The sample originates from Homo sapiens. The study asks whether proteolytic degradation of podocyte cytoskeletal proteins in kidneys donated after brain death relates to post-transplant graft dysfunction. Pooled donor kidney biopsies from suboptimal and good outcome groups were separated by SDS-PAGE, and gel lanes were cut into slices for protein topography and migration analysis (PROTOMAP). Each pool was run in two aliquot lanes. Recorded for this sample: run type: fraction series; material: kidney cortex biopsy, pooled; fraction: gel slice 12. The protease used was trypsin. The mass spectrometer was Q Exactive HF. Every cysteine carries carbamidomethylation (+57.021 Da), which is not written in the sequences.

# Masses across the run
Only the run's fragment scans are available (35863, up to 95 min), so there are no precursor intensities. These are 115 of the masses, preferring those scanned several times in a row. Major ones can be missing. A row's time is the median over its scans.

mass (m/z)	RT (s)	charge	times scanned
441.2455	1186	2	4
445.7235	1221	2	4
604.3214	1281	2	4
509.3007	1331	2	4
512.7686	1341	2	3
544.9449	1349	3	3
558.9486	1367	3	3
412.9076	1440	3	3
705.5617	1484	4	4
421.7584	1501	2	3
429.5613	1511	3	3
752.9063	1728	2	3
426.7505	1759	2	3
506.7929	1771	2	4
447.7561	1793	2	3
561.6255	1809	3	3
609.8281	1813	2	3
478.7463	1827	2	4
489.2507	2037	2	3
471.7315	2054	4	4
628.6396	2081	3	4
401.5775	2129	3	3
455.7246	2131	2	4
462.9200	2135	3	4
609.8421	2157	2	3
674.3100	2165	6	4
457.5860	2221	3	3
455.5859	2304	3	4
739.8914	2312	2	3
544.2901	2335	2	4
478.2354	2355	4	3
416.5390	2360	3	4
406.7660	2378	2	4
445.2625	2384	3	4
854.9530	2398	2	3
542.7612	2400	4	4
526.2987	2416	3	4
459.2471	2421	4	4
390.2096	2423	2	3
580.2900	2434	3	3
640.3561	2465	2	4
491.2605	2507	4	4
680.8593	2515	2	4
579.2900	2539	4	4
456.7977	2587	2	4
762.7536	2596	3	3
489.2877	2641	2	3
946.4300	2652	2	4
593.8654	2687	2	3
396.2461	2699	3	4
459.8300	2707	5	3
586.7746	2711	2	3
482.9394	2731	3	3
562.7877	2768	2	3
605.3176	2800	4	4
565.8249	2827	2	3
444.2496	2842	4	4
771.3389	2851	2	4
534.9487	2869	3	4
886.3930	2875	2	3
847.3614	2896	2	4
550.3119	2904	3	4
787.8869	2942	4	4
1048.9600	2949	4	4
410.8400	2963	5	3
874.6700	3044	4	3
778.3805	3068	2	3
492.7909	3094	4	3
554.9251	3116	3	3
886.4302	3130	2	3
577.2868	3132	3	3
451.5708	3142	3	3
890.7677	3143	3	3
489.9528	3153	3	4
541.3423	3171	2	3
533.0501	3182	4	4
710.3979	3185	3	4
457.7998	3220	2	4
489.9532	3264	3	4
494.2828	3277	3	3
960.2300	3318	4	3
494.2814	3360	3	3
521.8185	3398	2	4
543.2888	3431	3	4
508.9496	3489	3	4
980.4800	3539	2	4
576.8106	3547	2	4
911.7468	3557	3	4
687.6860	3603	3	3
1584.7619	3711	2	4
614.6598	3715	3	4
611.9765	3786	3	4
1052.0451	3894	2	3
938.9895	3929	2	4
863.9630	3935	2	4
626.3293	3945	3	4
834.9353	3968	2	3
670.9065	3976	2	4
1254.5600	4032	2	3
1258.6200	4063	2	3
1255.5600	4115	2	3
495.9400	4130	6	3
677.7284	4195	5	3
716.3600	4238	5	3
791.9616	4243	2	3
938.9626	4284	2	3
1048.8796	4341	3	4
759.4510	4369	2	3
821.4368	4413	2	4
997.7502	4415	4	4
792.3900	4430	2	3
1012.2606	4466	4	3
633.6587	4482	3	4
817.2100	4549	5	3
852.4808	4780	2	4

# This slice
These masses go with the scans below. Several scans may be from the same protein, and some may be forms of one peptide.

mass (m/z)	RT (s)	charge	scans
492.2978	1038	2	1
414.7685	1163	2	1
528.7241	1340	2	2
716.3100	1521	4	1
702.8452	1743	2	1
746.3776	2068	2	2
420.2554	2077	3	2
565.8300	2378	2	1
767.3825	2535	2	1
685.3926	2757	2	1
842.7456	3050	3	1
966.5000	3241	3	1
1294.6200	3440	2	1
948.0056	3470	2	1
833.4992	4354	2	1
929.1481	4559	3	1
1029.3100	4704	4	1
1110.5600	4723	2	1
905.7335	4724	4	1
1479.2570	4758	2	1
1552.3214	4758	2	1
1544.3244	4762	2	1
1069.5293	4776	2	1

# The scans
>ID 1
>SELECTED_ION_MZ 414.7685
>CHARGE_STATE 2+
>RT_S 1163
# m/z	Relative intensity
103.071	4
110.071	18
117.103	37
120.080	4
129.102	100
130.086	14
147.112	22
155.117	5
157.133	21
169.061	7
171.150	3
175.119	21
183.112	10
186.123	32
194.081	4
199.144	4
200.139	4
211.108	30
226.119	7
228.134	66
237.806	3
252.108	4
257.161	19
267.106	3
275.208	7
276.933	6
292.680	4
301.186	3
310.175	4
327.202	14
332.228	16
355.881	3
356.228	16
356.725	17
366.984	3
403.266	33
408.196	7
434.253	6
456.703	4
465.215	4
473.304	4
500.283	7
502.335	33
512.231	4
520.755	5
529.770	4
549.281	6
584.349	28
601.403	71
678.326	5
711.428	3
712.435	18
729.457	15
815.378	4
Fragment annotation: y1 +K at 147.112; y2 +K at 275.208; y3 +G at 332.228; y4 +A at 403.266; y5 +V at 502.335; y6 +V at 601.403; y7 +Q at 729.457; b2 +VQ at 228.134; b3 +V at 327.202; y1-18 at 129.102; y1-17 at 130.086; y7-17 at 712.435; y7-17^2 at 356.725; b2-17 at 211.108; b3-17 at 310.175; a2 at 200.139; int VV-28 at 171.150; int GK at 186.123; int VV at 199.144; int AGK at 257.161; int VAGK at 356.228
Interpretation: VQVVAGKK
Confidence: very high

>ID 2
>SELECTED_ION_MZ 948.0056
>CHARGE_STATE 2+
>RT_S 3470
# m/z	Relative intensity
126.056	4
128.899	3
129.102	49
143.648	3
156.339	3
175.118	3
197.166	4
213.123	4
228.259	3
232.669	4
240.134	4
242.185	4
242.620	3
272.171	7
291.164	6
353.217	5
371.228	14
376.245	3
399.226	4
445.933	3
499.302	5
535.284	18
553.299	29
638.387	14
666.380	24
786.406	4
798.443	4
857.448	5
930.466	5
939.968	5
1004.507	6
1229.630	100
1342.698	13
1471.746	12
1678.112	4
Fragment annotation: y1 +R at 175.118; y2 +P at 272.171; y4 +NL at 499.302; y7 +TGE at 786.406; y8 +A at 857.448; y9 +F at 1004.507; y11 +PQ at 1229.630; y12 +L at 1342.698; y13 +E at 1471.746; b5 at 553.299; b6 +L at 666.380; b5-18 at 535.284; a6 at 638.387; int IK at 242.185; int IKE-18 at 353.217; int IKE at 371.228
Interpretation: (pyro)-QAIKELPQFATGENLPR
Confidence: very high

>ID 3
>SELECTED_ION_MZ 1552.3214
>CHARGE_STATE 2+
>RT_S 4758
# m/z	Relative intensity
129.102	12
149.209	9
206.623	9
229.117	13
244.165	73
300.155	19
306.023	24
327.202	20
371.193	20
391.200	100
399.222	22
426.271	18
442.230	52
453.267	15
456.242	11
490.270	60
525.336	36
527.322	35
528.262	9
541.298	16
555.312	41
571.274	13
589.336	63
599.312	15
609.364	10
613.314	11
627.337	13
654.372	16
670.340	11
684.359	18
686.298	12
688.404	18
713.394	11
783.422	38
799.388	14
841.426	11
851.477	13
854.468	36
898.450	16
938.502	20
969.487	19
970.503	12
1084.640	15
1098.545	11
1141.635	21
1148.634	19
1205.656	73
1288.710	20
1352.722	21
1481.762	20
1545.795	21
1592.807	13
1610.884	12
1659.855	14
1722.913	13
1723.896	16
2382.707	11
Fragment annotation: y2 +PK at 244.165; y3 +M(ox) at 391.200; y4 +V at 490.270; y5 +V at 589.336; y6 +V at 688.404; y8 +SY at 938.502; y10 +PI at 1148.634; y11 +G at 1205.656; y12 +F at 1352.722; y13 +E at 1481.762; y15 +LQ at 1722.913; b4 at 399.222; b5 +G at 456.242; b6 +V at 555.312; b8 +VE at 783.422; b10 +AD at 969.487; y1-18 at 129.102; y3-64 at 327.202; y4-64 at 426.271; y5-64 at 525.336; y10-64 at 1084.640; y14-17 at 1592.807; int ID at 229.117; int VEA at 300.155; int LQE at 371.193; int EALQ at 442.230
Interpretation: GLIDGVVEADLVEALQEFGPISYVVVM(ox)PK
Confidence: very high

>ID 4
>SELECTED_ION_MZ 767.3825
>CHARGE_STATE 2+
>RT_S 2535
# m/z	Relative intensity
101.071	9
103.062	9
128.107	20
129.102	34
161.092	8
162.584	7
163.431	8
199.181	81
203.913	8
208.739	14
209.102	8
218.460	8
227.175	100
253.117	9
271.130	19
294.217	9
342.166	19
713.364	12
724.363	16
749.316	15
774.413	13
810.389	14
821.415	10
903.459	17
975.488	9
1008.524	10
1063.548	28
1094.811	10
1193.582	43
Fragment annotation: y2 +AA at 161.092; y8 at 810.389; y10 +PR at 1063.548; b2 +(ac)-LD at 271.130; b3 +A at 342.166; b6 +EPR at 724.363; b7 +P at 821.415; b2-18 at 253.117; a1 at 128.107; immonium Q at 101.071
Interpretation: (ac)-LDAEPRPPPTQEAA
Confidence: low

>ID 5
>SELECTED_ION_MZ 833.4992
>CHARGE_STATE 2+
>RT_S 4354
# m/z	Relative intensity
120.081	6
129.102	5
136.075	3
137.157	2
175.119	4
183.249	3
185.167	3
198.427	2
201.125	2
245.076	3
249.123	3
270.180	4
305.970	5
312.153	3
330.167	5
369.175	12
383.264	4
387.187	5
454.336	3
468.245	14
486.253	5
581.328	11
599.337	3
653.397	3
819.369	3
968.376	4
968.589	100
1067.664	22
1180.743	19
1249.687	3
Fragment annotation: y1 +R at 175.119; y10 at 968.589; y11 +V at 1067.664; y12 +L at 1180.743; b3 +SEL at 330.167; b4 +G at 387.187; b5 +V at 486.253; b6 +L at 599.337; b3-18 at 312.153; b4-18 at 369.175; b5-18 at 468.245; b6-18 at 581.328; int LGV at 270.180; int LGVL at 383.264
Interpretation: SELGVLVPGTGLAAILR
Confidence: high

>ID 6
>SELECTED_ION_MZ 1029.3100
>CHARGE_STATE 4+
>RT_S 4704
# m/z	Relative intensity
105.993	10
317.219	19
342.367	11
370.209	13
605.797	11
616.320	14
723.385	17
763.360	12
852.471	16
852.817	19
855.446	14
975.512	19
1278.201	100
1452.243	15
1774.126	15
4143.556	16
Fragment annotation: y3 +GLK at 317.219; y23^2 at 1278.201; y23^3 at 852.471; b6 at 763.360; b8 +LV at 975.512; b10^2 +QQ at 616.320
Interpretation: KDQVEYLVQQNVIPPFCNLLSVKDSQVVQVVLDGLK via the M+2 peak
Confidence: low
Other contenders: KDQVEYLVQQN(deam)VIPPFCNLLSVKDSQVVQVVLDGLK via the M+1 peak - very low

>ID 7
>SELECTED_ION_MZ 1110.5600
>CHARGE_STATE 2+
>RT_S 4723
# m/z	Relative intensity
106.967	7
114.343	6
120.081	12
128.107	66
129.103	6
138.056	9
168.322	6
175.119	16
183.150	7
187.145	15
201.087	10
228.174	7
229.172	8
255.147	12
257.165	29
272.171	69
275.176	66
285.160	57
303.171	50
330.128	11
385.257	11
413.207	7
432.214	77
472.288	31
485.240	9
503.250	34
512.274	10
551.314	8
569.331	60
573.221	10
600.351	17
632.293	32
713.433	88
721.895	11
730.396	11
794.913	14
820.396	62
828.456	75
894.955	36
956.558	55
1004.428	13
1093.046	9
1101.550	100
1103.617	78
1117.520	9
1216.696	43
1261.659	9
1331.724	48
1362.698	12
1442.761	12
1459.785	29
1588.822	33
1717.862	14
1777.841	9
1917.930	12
Fragment annotation: y1 +R at 175.119; y2 +P at 272.171; y3 +L at 385.257; y4 +S at 472.288; y5 +Q at 600.351; y6 +I at 713.433; y7 +D at 828.456; y8 +K at 956.558; y9 +F at 1103.617; y10 +L at 1216.696; y11 +D at 1331.724; y12 +Q at 1459.785; y12^2 at 730.396; y13 +E at 1588.822; y13^2 at 794.913; y14 +E at 1717.862; y15^2 +A at 894.955; y16 +E at 1917.930; b2 +(ac)-LF at 303.171; b3 +E at 432.214; b4 +A at 503.250; b5 +E at 632.293; b8 +EQD at 1004.428; b9 +L at 1117.520; y2-17 at 255.147; y12-17 at 1442.761; y12-17^2 at 721.895; b2-18 at 285.160; b4-18 at 485.240; a1 at 128.107; a2 at 275.176; prec-18^2 at 1101.550; int EA at 201.087; int EAE at 330.128; immonium F at 120.081
Interpretation: (ac)-LFEAEEQDLFKDIQSLPR
Confidence: high

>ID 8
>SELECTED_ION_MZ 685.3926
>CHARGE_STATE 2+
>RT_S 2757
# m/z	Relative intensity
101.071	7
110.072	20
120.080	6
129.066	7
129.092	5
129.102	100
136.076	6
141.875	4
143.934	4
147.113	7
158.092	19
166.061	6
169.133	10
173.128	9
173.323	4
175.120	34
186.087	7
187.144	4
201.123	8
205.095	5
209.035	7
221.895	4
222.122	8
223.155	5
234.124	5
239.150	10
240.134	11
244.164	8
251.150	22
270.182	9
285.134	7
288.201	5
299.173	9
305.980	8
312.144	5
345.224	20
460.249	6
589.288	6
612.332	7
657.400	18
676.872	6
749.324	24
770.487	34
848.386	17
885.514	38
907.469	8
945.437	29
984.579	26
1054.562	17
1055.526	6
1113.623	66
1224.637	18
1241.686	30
Fragment annotation: y1 +R at 175.120; y2 +I at 288.201; y5 +QQL at 657.400; y6 +L at 770.487; y7 +D at 885.514; y8 +V at 984.579; y9 +E at 1113.623; y10 +Q at 1241.686; y1-17 at 158.092; y10-17 at 1224.637; y10-18^2 at 612.332; b2-18 at 239.150; b2-17 at 240.134; prec-17^2 at 676.872; immonium Q at 101.071
Interpretation: KQEVDLQQLIR
Confidence: very high

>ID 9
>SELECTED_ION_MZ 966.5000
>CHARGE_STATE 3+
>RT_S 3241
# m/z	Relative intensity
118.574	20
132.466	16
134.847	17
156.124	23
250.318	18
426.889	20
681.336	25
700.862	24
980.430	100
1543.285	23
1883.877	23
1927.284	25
Fragment annotation: y6 at 681.336; y9 +PSD at 980.430; y13^2 at 700.862
Interpretation: EVYALLYSDKKDAPPLLPSDTGQGYR via the M+1 peak
Confidence: low

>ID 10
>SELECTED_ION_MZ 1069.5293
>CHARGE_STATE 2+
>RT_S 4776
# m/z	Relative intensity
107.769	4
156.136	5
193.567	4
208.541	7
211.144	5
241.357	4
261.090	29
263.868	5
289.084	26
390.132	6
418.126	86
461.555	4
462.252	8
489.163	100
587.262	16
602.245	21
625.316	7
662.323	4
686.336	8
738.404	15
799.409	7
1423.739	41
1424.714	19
Fragment annotation: y4 at 462.252; y5 +Y at 625.316; y6 +I at 738.404; y12 at 1423.739; b2 +(+26)-DM(ox) at 289.084; b3 +E at 418.126; b4 +A at 489.163; b5 +L at 602.245; a2 at 261.090; a3 at 390.132; int LP at 211.144; int PLMNM at 587.262; int PLMNMV at 686.336
Interpretation: (+26)-DM(ox)EALLPLMNMVIYSIDK
Confidence: low

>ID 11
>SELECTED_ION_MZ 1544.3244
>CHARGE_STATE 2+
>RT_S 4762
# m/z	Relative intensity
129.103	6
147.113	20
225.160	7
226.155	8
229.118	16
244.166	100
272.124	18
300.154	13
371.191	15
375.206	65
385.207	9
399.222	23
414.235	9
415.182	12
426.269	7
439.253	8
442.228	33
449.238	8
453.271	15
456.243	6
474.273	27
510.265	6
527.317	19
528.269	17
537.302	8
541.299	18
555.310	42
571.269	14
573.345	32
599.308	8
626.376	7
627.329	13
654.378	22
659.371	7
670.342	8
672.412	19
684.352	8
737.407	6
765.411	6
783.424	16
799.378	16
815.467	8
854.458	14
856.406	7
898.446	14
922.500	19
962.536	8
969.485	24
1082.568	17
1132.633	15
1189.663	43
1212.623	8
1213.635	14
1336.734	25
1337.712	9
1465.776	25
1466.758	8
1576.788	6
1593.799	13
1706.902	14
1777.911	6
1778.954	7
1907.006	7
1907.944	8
Compared with scan 3, the neutral mass is about 15.99 Da lighter. Recurring here: scan 3's b4, b5, b6, b8, b10 and y2. Shifted by that mass: scan 3's y3 to 375.206, y4 to 474.273, y5 to 573.345, y6 to 672.412, y8 to 922.500.
Fragment annotation: y1 +K at 147.113; y2 +P at 244.166; y3 +M at 375.206; y4 +V at 474.273; y5 +V at 573.345; y6 +V at 672.412; y8 +SY at 922.500; y10 +PI at 1132.633; y11 +G at 1189.663; y12 +F at 1336.734; y13 +E at 1465.776; y15 +LQ at 1706.902; y17 +EA at 1907.006; b4 at 399.222; b5 +G at 456.243; b6 +V at 555.310; b7 +V at 654.378; b8 +E at 783.424; b9 +A at 854.458; b10 +D at 969.485; b11 +L at 1082.568; y1-18 at 129.103; y2-18 at 226.155; y14-17 at 1576.788; b6-18 at 537.302; b8-18 at 765.411; a6 at 527.317; int ID at 229.118; int DGV at 272.124; int VEA at 300.154; int LQE at 371.191; int IDGV at 385.207; int VEAD at 415.182; int EALQ at 442.228; int SYVV at 449.238; int PISYVV at 659.371
Interpretation: GLIDGVVEADLVEALQEFGPISYVVVMPK
Confidence: very high

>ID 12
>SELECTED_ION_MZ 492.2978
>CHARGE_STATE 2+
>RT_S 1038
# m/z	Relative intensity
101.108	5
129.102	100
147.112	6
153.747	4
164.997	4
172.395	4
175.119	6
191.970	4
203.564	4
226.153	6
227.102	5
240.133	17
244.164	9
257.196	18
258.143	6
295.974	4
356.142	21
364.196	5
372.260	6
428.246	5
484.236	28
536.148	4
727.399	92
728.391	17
Fragment annotation: y1 +K at 147.112; y2 +P at 244.164; y3 +K at 372.260; y6 +PEE at 727.399; y6^2 at 364.196; y7^2 +K at 428.246; b2 +KK at 257.196; y1-18 at 129.102; y2-18 at 226.153; a1 at 101.108; int PEE at 356.142; int KPEE at 484.236
Interpretation: KKPEEKPK
Confidence: very high

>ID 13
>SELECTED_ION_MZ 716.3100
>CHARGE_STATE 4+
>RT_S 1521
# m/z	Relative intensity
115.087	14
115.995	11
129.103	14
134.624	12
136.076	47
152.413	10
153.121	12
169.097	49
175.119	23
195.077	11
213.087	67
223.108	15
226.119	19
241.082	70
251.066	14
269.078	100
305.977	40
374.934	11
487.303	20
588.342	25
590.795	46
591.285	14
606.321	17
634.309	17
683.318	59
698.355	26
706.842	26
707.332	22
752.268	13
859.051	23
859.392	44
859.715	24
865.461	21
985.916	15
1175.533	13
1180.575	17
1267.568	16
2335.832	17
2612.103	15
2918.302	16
Fragment annotation: none
Interpretation: not identified

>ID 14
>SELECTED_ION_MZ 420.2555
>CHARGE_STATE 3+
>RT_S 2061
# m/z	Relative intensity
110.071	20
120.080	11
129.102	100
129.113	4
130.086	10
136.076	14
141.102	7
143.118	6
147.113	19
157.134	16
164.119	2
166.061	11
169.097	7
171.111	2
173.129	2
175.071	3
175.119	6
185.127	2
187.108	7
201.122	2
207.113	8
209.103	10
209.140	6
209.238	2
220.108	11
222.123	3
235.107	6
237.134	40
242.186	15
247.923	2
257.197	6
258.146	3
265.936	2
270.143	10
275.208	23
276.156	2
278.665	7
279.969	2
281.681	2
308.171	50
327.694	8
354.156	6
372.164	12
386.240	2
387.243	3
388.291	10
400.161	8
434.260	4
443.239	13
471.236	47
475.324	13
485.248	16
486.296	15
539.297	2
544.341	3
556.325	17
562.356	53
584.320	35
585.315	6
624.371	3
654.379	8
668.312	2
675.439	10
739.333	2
Fragment annotation: y1 +K at 147.113; y2 +K at 275.208; y3 +L at 388.291; y4 +S at 475.324; y5 +S at 562.356; y5^2 at 281.681; y6 +I at 675.439; b2 +VH at 237.134; b3 +A at 308.171; b4 +Y at 471.236; b5 +I at 584.320; y1-18 at 129.102; y1-17 at 130.086; y2-18 at 257.197; y5-18 at 544.341; a2 at 209.140; a4 at 443.239; a5 at 556.325; int IS-28 at 173.129; int SS at 175.071; int IS at 201.122; int AY-28 at 207.113; int HA at 209.103; int AY at 235.107; int LK at 242.186; int HAY at 372.164; int HAYI at 485.248; immonium H at 110.071; immonium Y at 136.076
Interpretation: VHAYIISSLKK
Confidence: very high

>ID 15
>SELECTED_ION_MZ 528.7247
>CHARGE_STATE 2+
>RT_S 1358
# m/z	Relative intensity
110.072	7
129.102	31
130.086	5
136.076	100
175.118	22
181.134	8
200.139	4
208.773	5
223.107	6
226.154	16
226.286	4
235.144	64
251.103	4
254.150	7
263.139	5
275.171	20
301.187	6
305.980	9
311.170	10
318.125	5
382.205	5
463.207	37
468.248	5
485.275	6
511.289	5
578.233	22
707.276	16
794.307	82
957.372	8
Fragment annotation: y1 +R at 175.118; y4 +GAC at 463.207; y5 +D at 578.233; y6 +E at 707.276; y7 +S at 794.307; y8 +Y at 957.372; b2 +VY at 263.139; y2-17 at 318.125; a2 at 235.144; int YS-28 at 223.107; int YS at 251.103; immonium Y at 136.076
Interpretation: VYSEDGACR
Confidence: very high

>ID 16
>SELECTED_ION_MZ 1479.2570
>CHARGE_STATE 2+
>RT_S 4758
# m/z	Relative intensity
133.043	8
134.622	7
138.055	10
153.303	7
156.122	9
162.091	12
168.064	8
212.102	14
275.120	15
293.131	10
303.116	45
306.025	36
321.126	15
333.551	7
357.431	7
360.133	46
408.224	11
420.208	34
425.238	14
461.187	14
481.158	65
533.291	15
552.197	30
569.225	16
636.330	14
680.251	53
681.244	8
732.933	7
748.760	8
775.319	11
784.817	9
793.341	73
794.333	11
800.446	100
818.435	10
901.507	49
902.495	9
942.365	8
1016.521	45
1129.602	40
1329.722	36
Fragment annotation: y4 at 420.208; y5 +L at 533.291; y8 +PGI at 800.446; y9 +T at 901.507; y10 +D at 1016.521; y11 +I at 1129.602; y13 +SI at 1329.722; b2 +(ac)-FM at 321.126; b3 +C at 481.158; b4 +A at 552.197; b5 +Q at 680.251; b6 +L at 793.341; b2-18 at 303.116; b6-18 at 775.319; a1 at 162.091; a2 at 293.131; int PN at 212.102; int CAQ at 360.133; int PNPV at 408.224; int PVLD at 425.238; int PNPVLD at 636.330; immonium C(cam) at 133.043
Interpretation: (ac)-FMCAQLPNPVLDSISIIDTPGILSGEK
Confidence: low

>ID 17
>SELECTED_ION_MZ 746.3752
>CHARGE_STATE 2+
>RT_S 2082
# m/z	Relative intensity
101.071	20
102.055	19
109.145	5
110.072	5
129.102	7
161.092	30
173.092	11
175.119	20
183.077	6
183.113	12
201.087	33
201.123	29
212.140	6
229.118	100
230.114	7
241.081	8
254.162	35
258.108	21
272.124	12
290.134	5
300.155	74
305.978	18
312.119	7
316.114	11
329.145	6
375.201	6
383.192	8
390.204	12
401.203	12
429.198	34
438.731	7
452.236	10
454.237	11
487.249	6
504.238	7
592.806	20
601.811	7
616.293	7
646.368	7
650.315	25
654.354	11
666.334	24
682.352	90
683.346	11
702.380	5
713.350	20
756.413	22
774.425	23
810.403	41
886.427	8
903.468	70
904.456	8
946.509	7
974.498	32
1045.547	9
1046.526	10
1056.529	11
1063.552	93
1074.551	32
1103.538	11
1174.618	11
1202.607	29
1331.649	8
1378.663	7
Fragment annotation: y2 +AA at 161.092; y3 +E at 290.134; y6 +PTQ at 616.293; y7 +P at 713.350; y8 +P at 810.403; y10 +PR at 1063.552; y13 +DAE at 1378.663; b2 +LD at 229.118; b3 +A at 300.155; b4 +E at 429.198; b6 +PR at 682.352; b7^2 +P at 390.204; b8^2 +P at 438.731; b10 +PT at 1074.551; b11 +Q at 1202.607; b11^2 at 601.811; b12 +E at 1331.649; b12^2 at 666.334; y3-18 at 272.124; y10-18 at 1045.547; y10-17 at 1046.526; b11-18^2 at 592.806; a2 at 201.123; a4 at 401.203; a6 at 654.354; a11 at 1174.618; int AE-28 at 173.092; int AE-18 at 183.077; int AE at 201.087; int TQ at 230.114; int PR at 254.162; int QE at 258.108; int DAE at 316.114; int QEA at 329.145; int PRPPPT at 646.368; int PPPTQE at 650.315; immonium Q at 101.071; immonium E at 102.055
Interpretation: LDAEPRPPPTQEAA
Confidence: very high

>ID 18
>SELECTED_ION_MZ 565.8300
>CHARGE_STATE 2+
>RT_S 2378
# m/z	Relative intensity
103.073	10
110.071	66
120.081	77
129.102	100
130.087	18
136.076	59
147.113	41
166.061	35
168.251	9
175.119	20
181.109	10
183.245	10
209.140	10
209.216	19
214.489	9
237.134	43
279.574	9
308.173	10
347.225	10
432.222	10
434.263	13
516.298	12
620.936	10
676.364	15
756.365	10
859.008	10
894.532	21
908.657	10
Compared with scan 14, the neutral mass is about 128.10 Da lighter. The peaks in common include that scan's b2, b3 and y1. Moved by the same mass: that scan's y4 to 347.225 (y3 here), y5 to 434.263 (y4 here).
Fragment annotation: y1 +K at 147.113; y3 +SL at 347.225; y4 +S at 434.263; y8 at 894.532; y9^2 +H at 516.298; b2 +VH at 237.134; b3 +A at 308.173; y1-18 at 129.102; y1-17 at 130.087; a2 at 209.140; immonium H at 110.071; immonium Y at 136.076
Interpretation: VHAYIISSLK
Confidence: very high

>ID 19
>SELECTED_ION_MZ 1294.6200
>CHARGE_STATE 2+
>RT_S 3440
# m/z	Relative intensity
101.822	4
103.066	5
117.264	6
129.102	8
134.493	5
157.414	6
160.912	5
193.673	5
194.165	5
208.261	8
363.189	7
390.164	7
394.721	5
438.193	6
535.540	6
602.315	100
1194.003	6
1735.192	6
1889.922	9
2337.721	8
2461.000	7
Fragment annotation: none
Interpretation: unidentified

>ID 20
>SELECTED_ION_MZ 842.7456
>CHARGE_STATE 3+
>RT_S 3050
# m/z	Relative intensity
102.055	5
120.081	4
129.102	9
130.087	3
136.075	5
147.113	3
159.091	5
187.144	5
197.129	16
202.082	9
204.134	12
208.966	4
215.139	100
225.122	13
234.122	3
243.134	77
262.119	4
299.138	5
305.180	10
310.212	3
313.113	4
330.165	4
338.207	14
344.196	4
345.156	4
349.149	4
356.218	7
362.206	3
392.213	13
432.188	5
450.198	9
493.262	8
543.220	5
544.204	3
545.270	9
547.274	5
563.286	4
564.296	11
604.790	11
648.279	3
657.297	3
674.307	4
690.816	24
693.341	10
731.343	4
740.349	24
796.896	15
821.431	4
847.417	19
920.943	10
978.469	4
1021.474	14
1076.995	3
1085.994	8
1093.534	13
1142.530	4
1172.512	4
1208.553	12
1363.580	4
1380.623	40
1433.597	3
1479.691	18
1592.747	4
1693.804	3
Fragment annotation: y1 +K at 147.113; y2 +G at 204.134; y3 +T at 305.180; y4 +S at 392.213; y5 +T at 493.262; y6 +A at 564.296; y7 +E at 693.341; y8 +K at 821.431; y11 +GTN at 1093.534; y11^2 at 547.274; y12 +D at 1208.553; y12^2 at 604.790; y14 +GD at 1380.623; y14^2 at 690.816; y15 +V at 1479.691; y15^2 at 740.349; y16 +L at 1592.747; y16^2 at 796.896; y17 +T at 1693.804; y17^2 at 847.417; y18^2 +F at 920.943; y20^2 +SN at 1021.474; y21^2 +E at 1085.994; y22^2 +L at 1142.530; b2 +EL at 243.134; b3 +L at 356.218; y1-18 at 129.102; y1-17 at 130.087; y14-17 at 1363.580; y15-18^2 at 731.343; y21-18^2 at 1076.995; b2-18 at 225.122; b3-18 at 338.207; a1 at 102.055; a2 at 215.139; int SN at 202.082; int NF-28 at 234.122; int NF at 262.119; int LES at 330.165; int FTL-18 at 344.196; int SNF at 349.149; int FTL at 362.206; int SNFT at 450.198; immonium F at 120.081
Interpretation: ELLESNFTLVGDDGTNKEATSTGK
Confidence: very high

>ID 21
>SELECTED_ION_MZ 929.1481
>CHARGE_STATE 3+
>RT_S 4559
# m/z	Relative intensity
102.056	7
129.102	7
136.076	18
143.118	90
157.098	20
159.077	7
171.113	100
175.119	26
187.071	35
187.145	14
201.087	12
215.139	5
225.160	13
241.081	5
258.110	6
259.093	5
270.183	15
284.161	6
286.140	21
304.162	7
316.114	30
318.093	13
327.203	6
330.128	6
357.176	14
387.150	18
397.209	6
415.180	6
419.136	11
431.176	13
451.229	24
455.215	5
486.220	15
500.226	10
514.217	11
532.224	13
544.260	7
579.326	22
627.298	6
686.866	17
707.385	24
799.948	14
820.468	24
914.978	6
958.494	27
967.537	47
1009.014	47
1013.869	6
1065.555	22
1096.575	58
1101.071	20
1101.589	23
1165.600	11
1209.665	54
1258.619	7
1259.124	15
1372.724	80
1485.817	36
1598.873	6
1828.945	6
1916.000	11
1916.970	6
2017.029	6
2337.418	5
Fragment annotation: y1 +R at 175.119; y2 +E at 304.162; y3 +F at 451.229; y4 +K at 579.326; y5 +Q at 707.385; y6 +L at 820.468; y7 +F at 967.537; y8 +E at 1096.575; y9 +L at 1209.665; y10 +Y at 1372.724; y10^2 at 686.866; y11 +L at 1485.817; y12^2 +L at 799.948; y14 +DD at 1828.945; y14^2 at 914.978; y15 +S at 1916.000; y15^2 at 958.494; y16 +T at 2017.029; y16^2 at 1009.014; y17^2 +L at 1065.555; y18^2 +A at 1101.071; y19^2 +E at 1165.600; y21^2 +GE at 1258.619; b2 +AV at 171.113; b3 +V at 270.183; b4 +G at 327.203; a2 at 143.118; int VG-28 at 129.102; int VG at 157.098; int GE-28 at 159.077; int GE at 187.071; int LT-28 at 187.145; int EA at 201.087; int LT at 215.139; int EE-18 at 241.081; int EE at 259.093; int VGE at 286.140; int GEE at 316.114; int SDD at 318.093; int EEA at 330.128; int GEEA at 387.150; int VGEE at 415.180; int SDDL at 431.176; immonium E at 102.056; immonium Y at 136.076; y21^2 iso1 at 1259.124
Interpretation: AVVGEEALTSDDLLYLEFLQKFER
Confidence: very high

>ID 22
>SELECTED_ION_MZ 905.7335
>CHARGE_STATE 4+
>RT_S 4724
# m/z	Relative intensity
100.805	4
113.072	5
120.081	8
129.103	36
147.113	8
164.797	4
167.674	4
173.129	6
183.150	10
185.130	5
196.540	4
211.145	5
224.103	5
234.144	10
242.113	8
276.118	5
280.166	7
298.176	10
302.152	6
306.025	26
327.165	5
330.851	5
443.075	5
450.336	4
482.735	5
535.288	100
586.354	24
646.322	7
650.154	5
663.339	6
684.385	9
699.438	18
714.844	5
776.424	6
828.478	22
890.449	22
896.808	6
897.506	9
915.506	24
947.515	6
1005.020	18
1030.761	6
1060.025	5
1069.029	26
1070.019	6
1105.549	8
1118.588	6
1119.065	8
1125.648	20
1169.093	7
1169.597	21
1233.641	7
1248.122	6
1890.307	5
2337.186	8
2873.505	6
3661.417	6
Fragment annotation: y1 +K at 147.113; y2 +S at 234.144; y5 +PGF at 535.288; y6 +Q at 663.339; y7 +L at 776.424; y10 +AEE at 1105.549; y11 +K at 1233.641; y19^2 at 1069.029; y20^2 +V at 1118.588; y21 +T at 2337.186; y21^2 at 1169.093; y23^2 +SA at 1248.122; b6 at 586.354; b7 +L at 699.438; b8 +E at 828.478; b9 +S at 915.506; b11 +PL at 1125.648; y1-18 at 129.103; y6-17 at 646.322; y19-18^2 at 1060.025; b9-18 at 897.506; b14-17^2 at 684.385; b19-18^2 at 947.515; int PL-28 at 183.150; int PL at 211.145; int SPL-18 at 280.166; int SPL at 298.176; immonium F at 120.081
Interpretation: KTATALLESPLSATVEDALQSFLKAEELQPGFSK
Confidence: high

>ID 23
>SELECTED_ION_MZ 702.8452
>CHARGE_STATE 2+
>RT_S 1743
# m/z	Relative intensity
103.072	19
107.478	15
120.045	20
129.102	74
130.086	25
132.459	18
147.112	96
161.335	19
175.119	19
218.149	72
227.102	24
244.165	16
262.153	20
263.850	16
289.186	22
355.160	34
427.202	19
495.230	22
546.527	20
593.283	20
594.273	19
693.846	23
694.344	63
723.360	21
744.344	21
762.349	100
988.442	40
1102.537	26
Fragment annotation: y1 +K at 147.112; y2 +A at 218.149; y3 +A at 289.186; b3 +(ac)-NNR at 427.202; b6 +FST at 762.349; b8 +PE at 988.442; b10^2 +QA at 594.273; y1-18 at 129.102; y1-17 at 130.086; b6-18 at 744.344; int PE at 227.102; int PEQ at 355.160
Interpretation: (ac)-NNRFSTPEQAAK
Confidence: high

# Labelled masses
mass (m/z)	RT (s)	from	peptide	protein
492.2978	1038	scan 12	KKPEEKPK	PDE1A (or a close relative)
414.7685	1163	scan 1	VQVVAGKK	KNG1
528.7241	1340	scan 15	VYSEDGACR	GRB7
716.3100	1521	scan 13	not assigned	-
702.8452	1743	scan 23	(ac)-NNRFSTPEQAAK	HNRNPL
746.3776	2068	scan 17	LDAEPRPPPTQEAA	FARSA
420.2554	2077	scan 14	VHAYIISSLKK	EHD1 (or a close relative)
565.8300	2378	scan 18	VHAYIISSLK	EHD1 (or a close relative)
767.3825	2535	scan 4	(ac)-LDAEPRPPPTQEAA (only a guess)	FARSA, if the peptide is right
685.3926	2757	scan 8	KQEVDLQQLIR	GSDME
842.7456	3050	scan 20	ELLESNFTLVGDDGTNKEATSTGK	CCDC47
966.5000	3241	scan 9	EVYALLYSDKKDAPPLLPSDTGQGYR via the M+1 peak (uncertain)	DMAP1, if the peptide is right
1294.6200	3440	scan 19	not assigned	-
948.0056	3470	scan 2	(pyro)-QAIKELPQFATGENLPR	API5
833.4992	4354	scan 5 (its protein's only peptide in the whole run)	SELGVLVPGTGLAAILR	ASPG (rests on one peptide)
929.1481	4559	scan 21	AVVGEEALTSDDLLYLEFLQKFER	ATP6V1B2
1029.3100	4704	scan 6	KDQVEYLVQQNVIPPFCNLLSVKDSQVVQVVLDGLK via the M+2 peak (uncertain)	KPNA3, if the peptide is right
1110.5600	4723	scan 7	(ac)-LFEAEEQDLFKDIQSLPR	EHD1
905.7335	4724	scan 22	KTATALLESPLSATVEDALQSFLKAEELQPGFSK	RMDN3
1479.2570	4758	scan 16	(ac)-FMCAQLPNPVLDSISIIDTPGILSGEK (only a guess)	EHD1, if the peptide is right
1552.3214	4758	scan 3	GLIDGVVEADLVEALQEFGPISYVVVM(ox)PK	HNRNPL
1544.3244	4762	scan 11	GLIDGVVEADLVEALQEFGPISYVVVMPK	HNRNPL
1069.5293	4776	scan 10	(+26)-DM(ox)EALLPLMNMVIYSIDK (only a guess)	CCDC47, if the peptide is right

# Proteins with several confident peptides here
- Scans 3, 11 and 23: 2 peptides of Heterogeneous nuclear ribonucleoprotein L (HNRNPL, P14866). These scans cover residues 108-136 and 482-493 of its 589 residues.
- Scans 7, 14 and 18: 3 peptides of EH domain-containing protein 1 (EHD1, Q9H4M9). These scans cover residues 270-287 and 306-316 of its 534 residues. 2 of the peptides could also come from a close relative. Scan 16 may belong here too.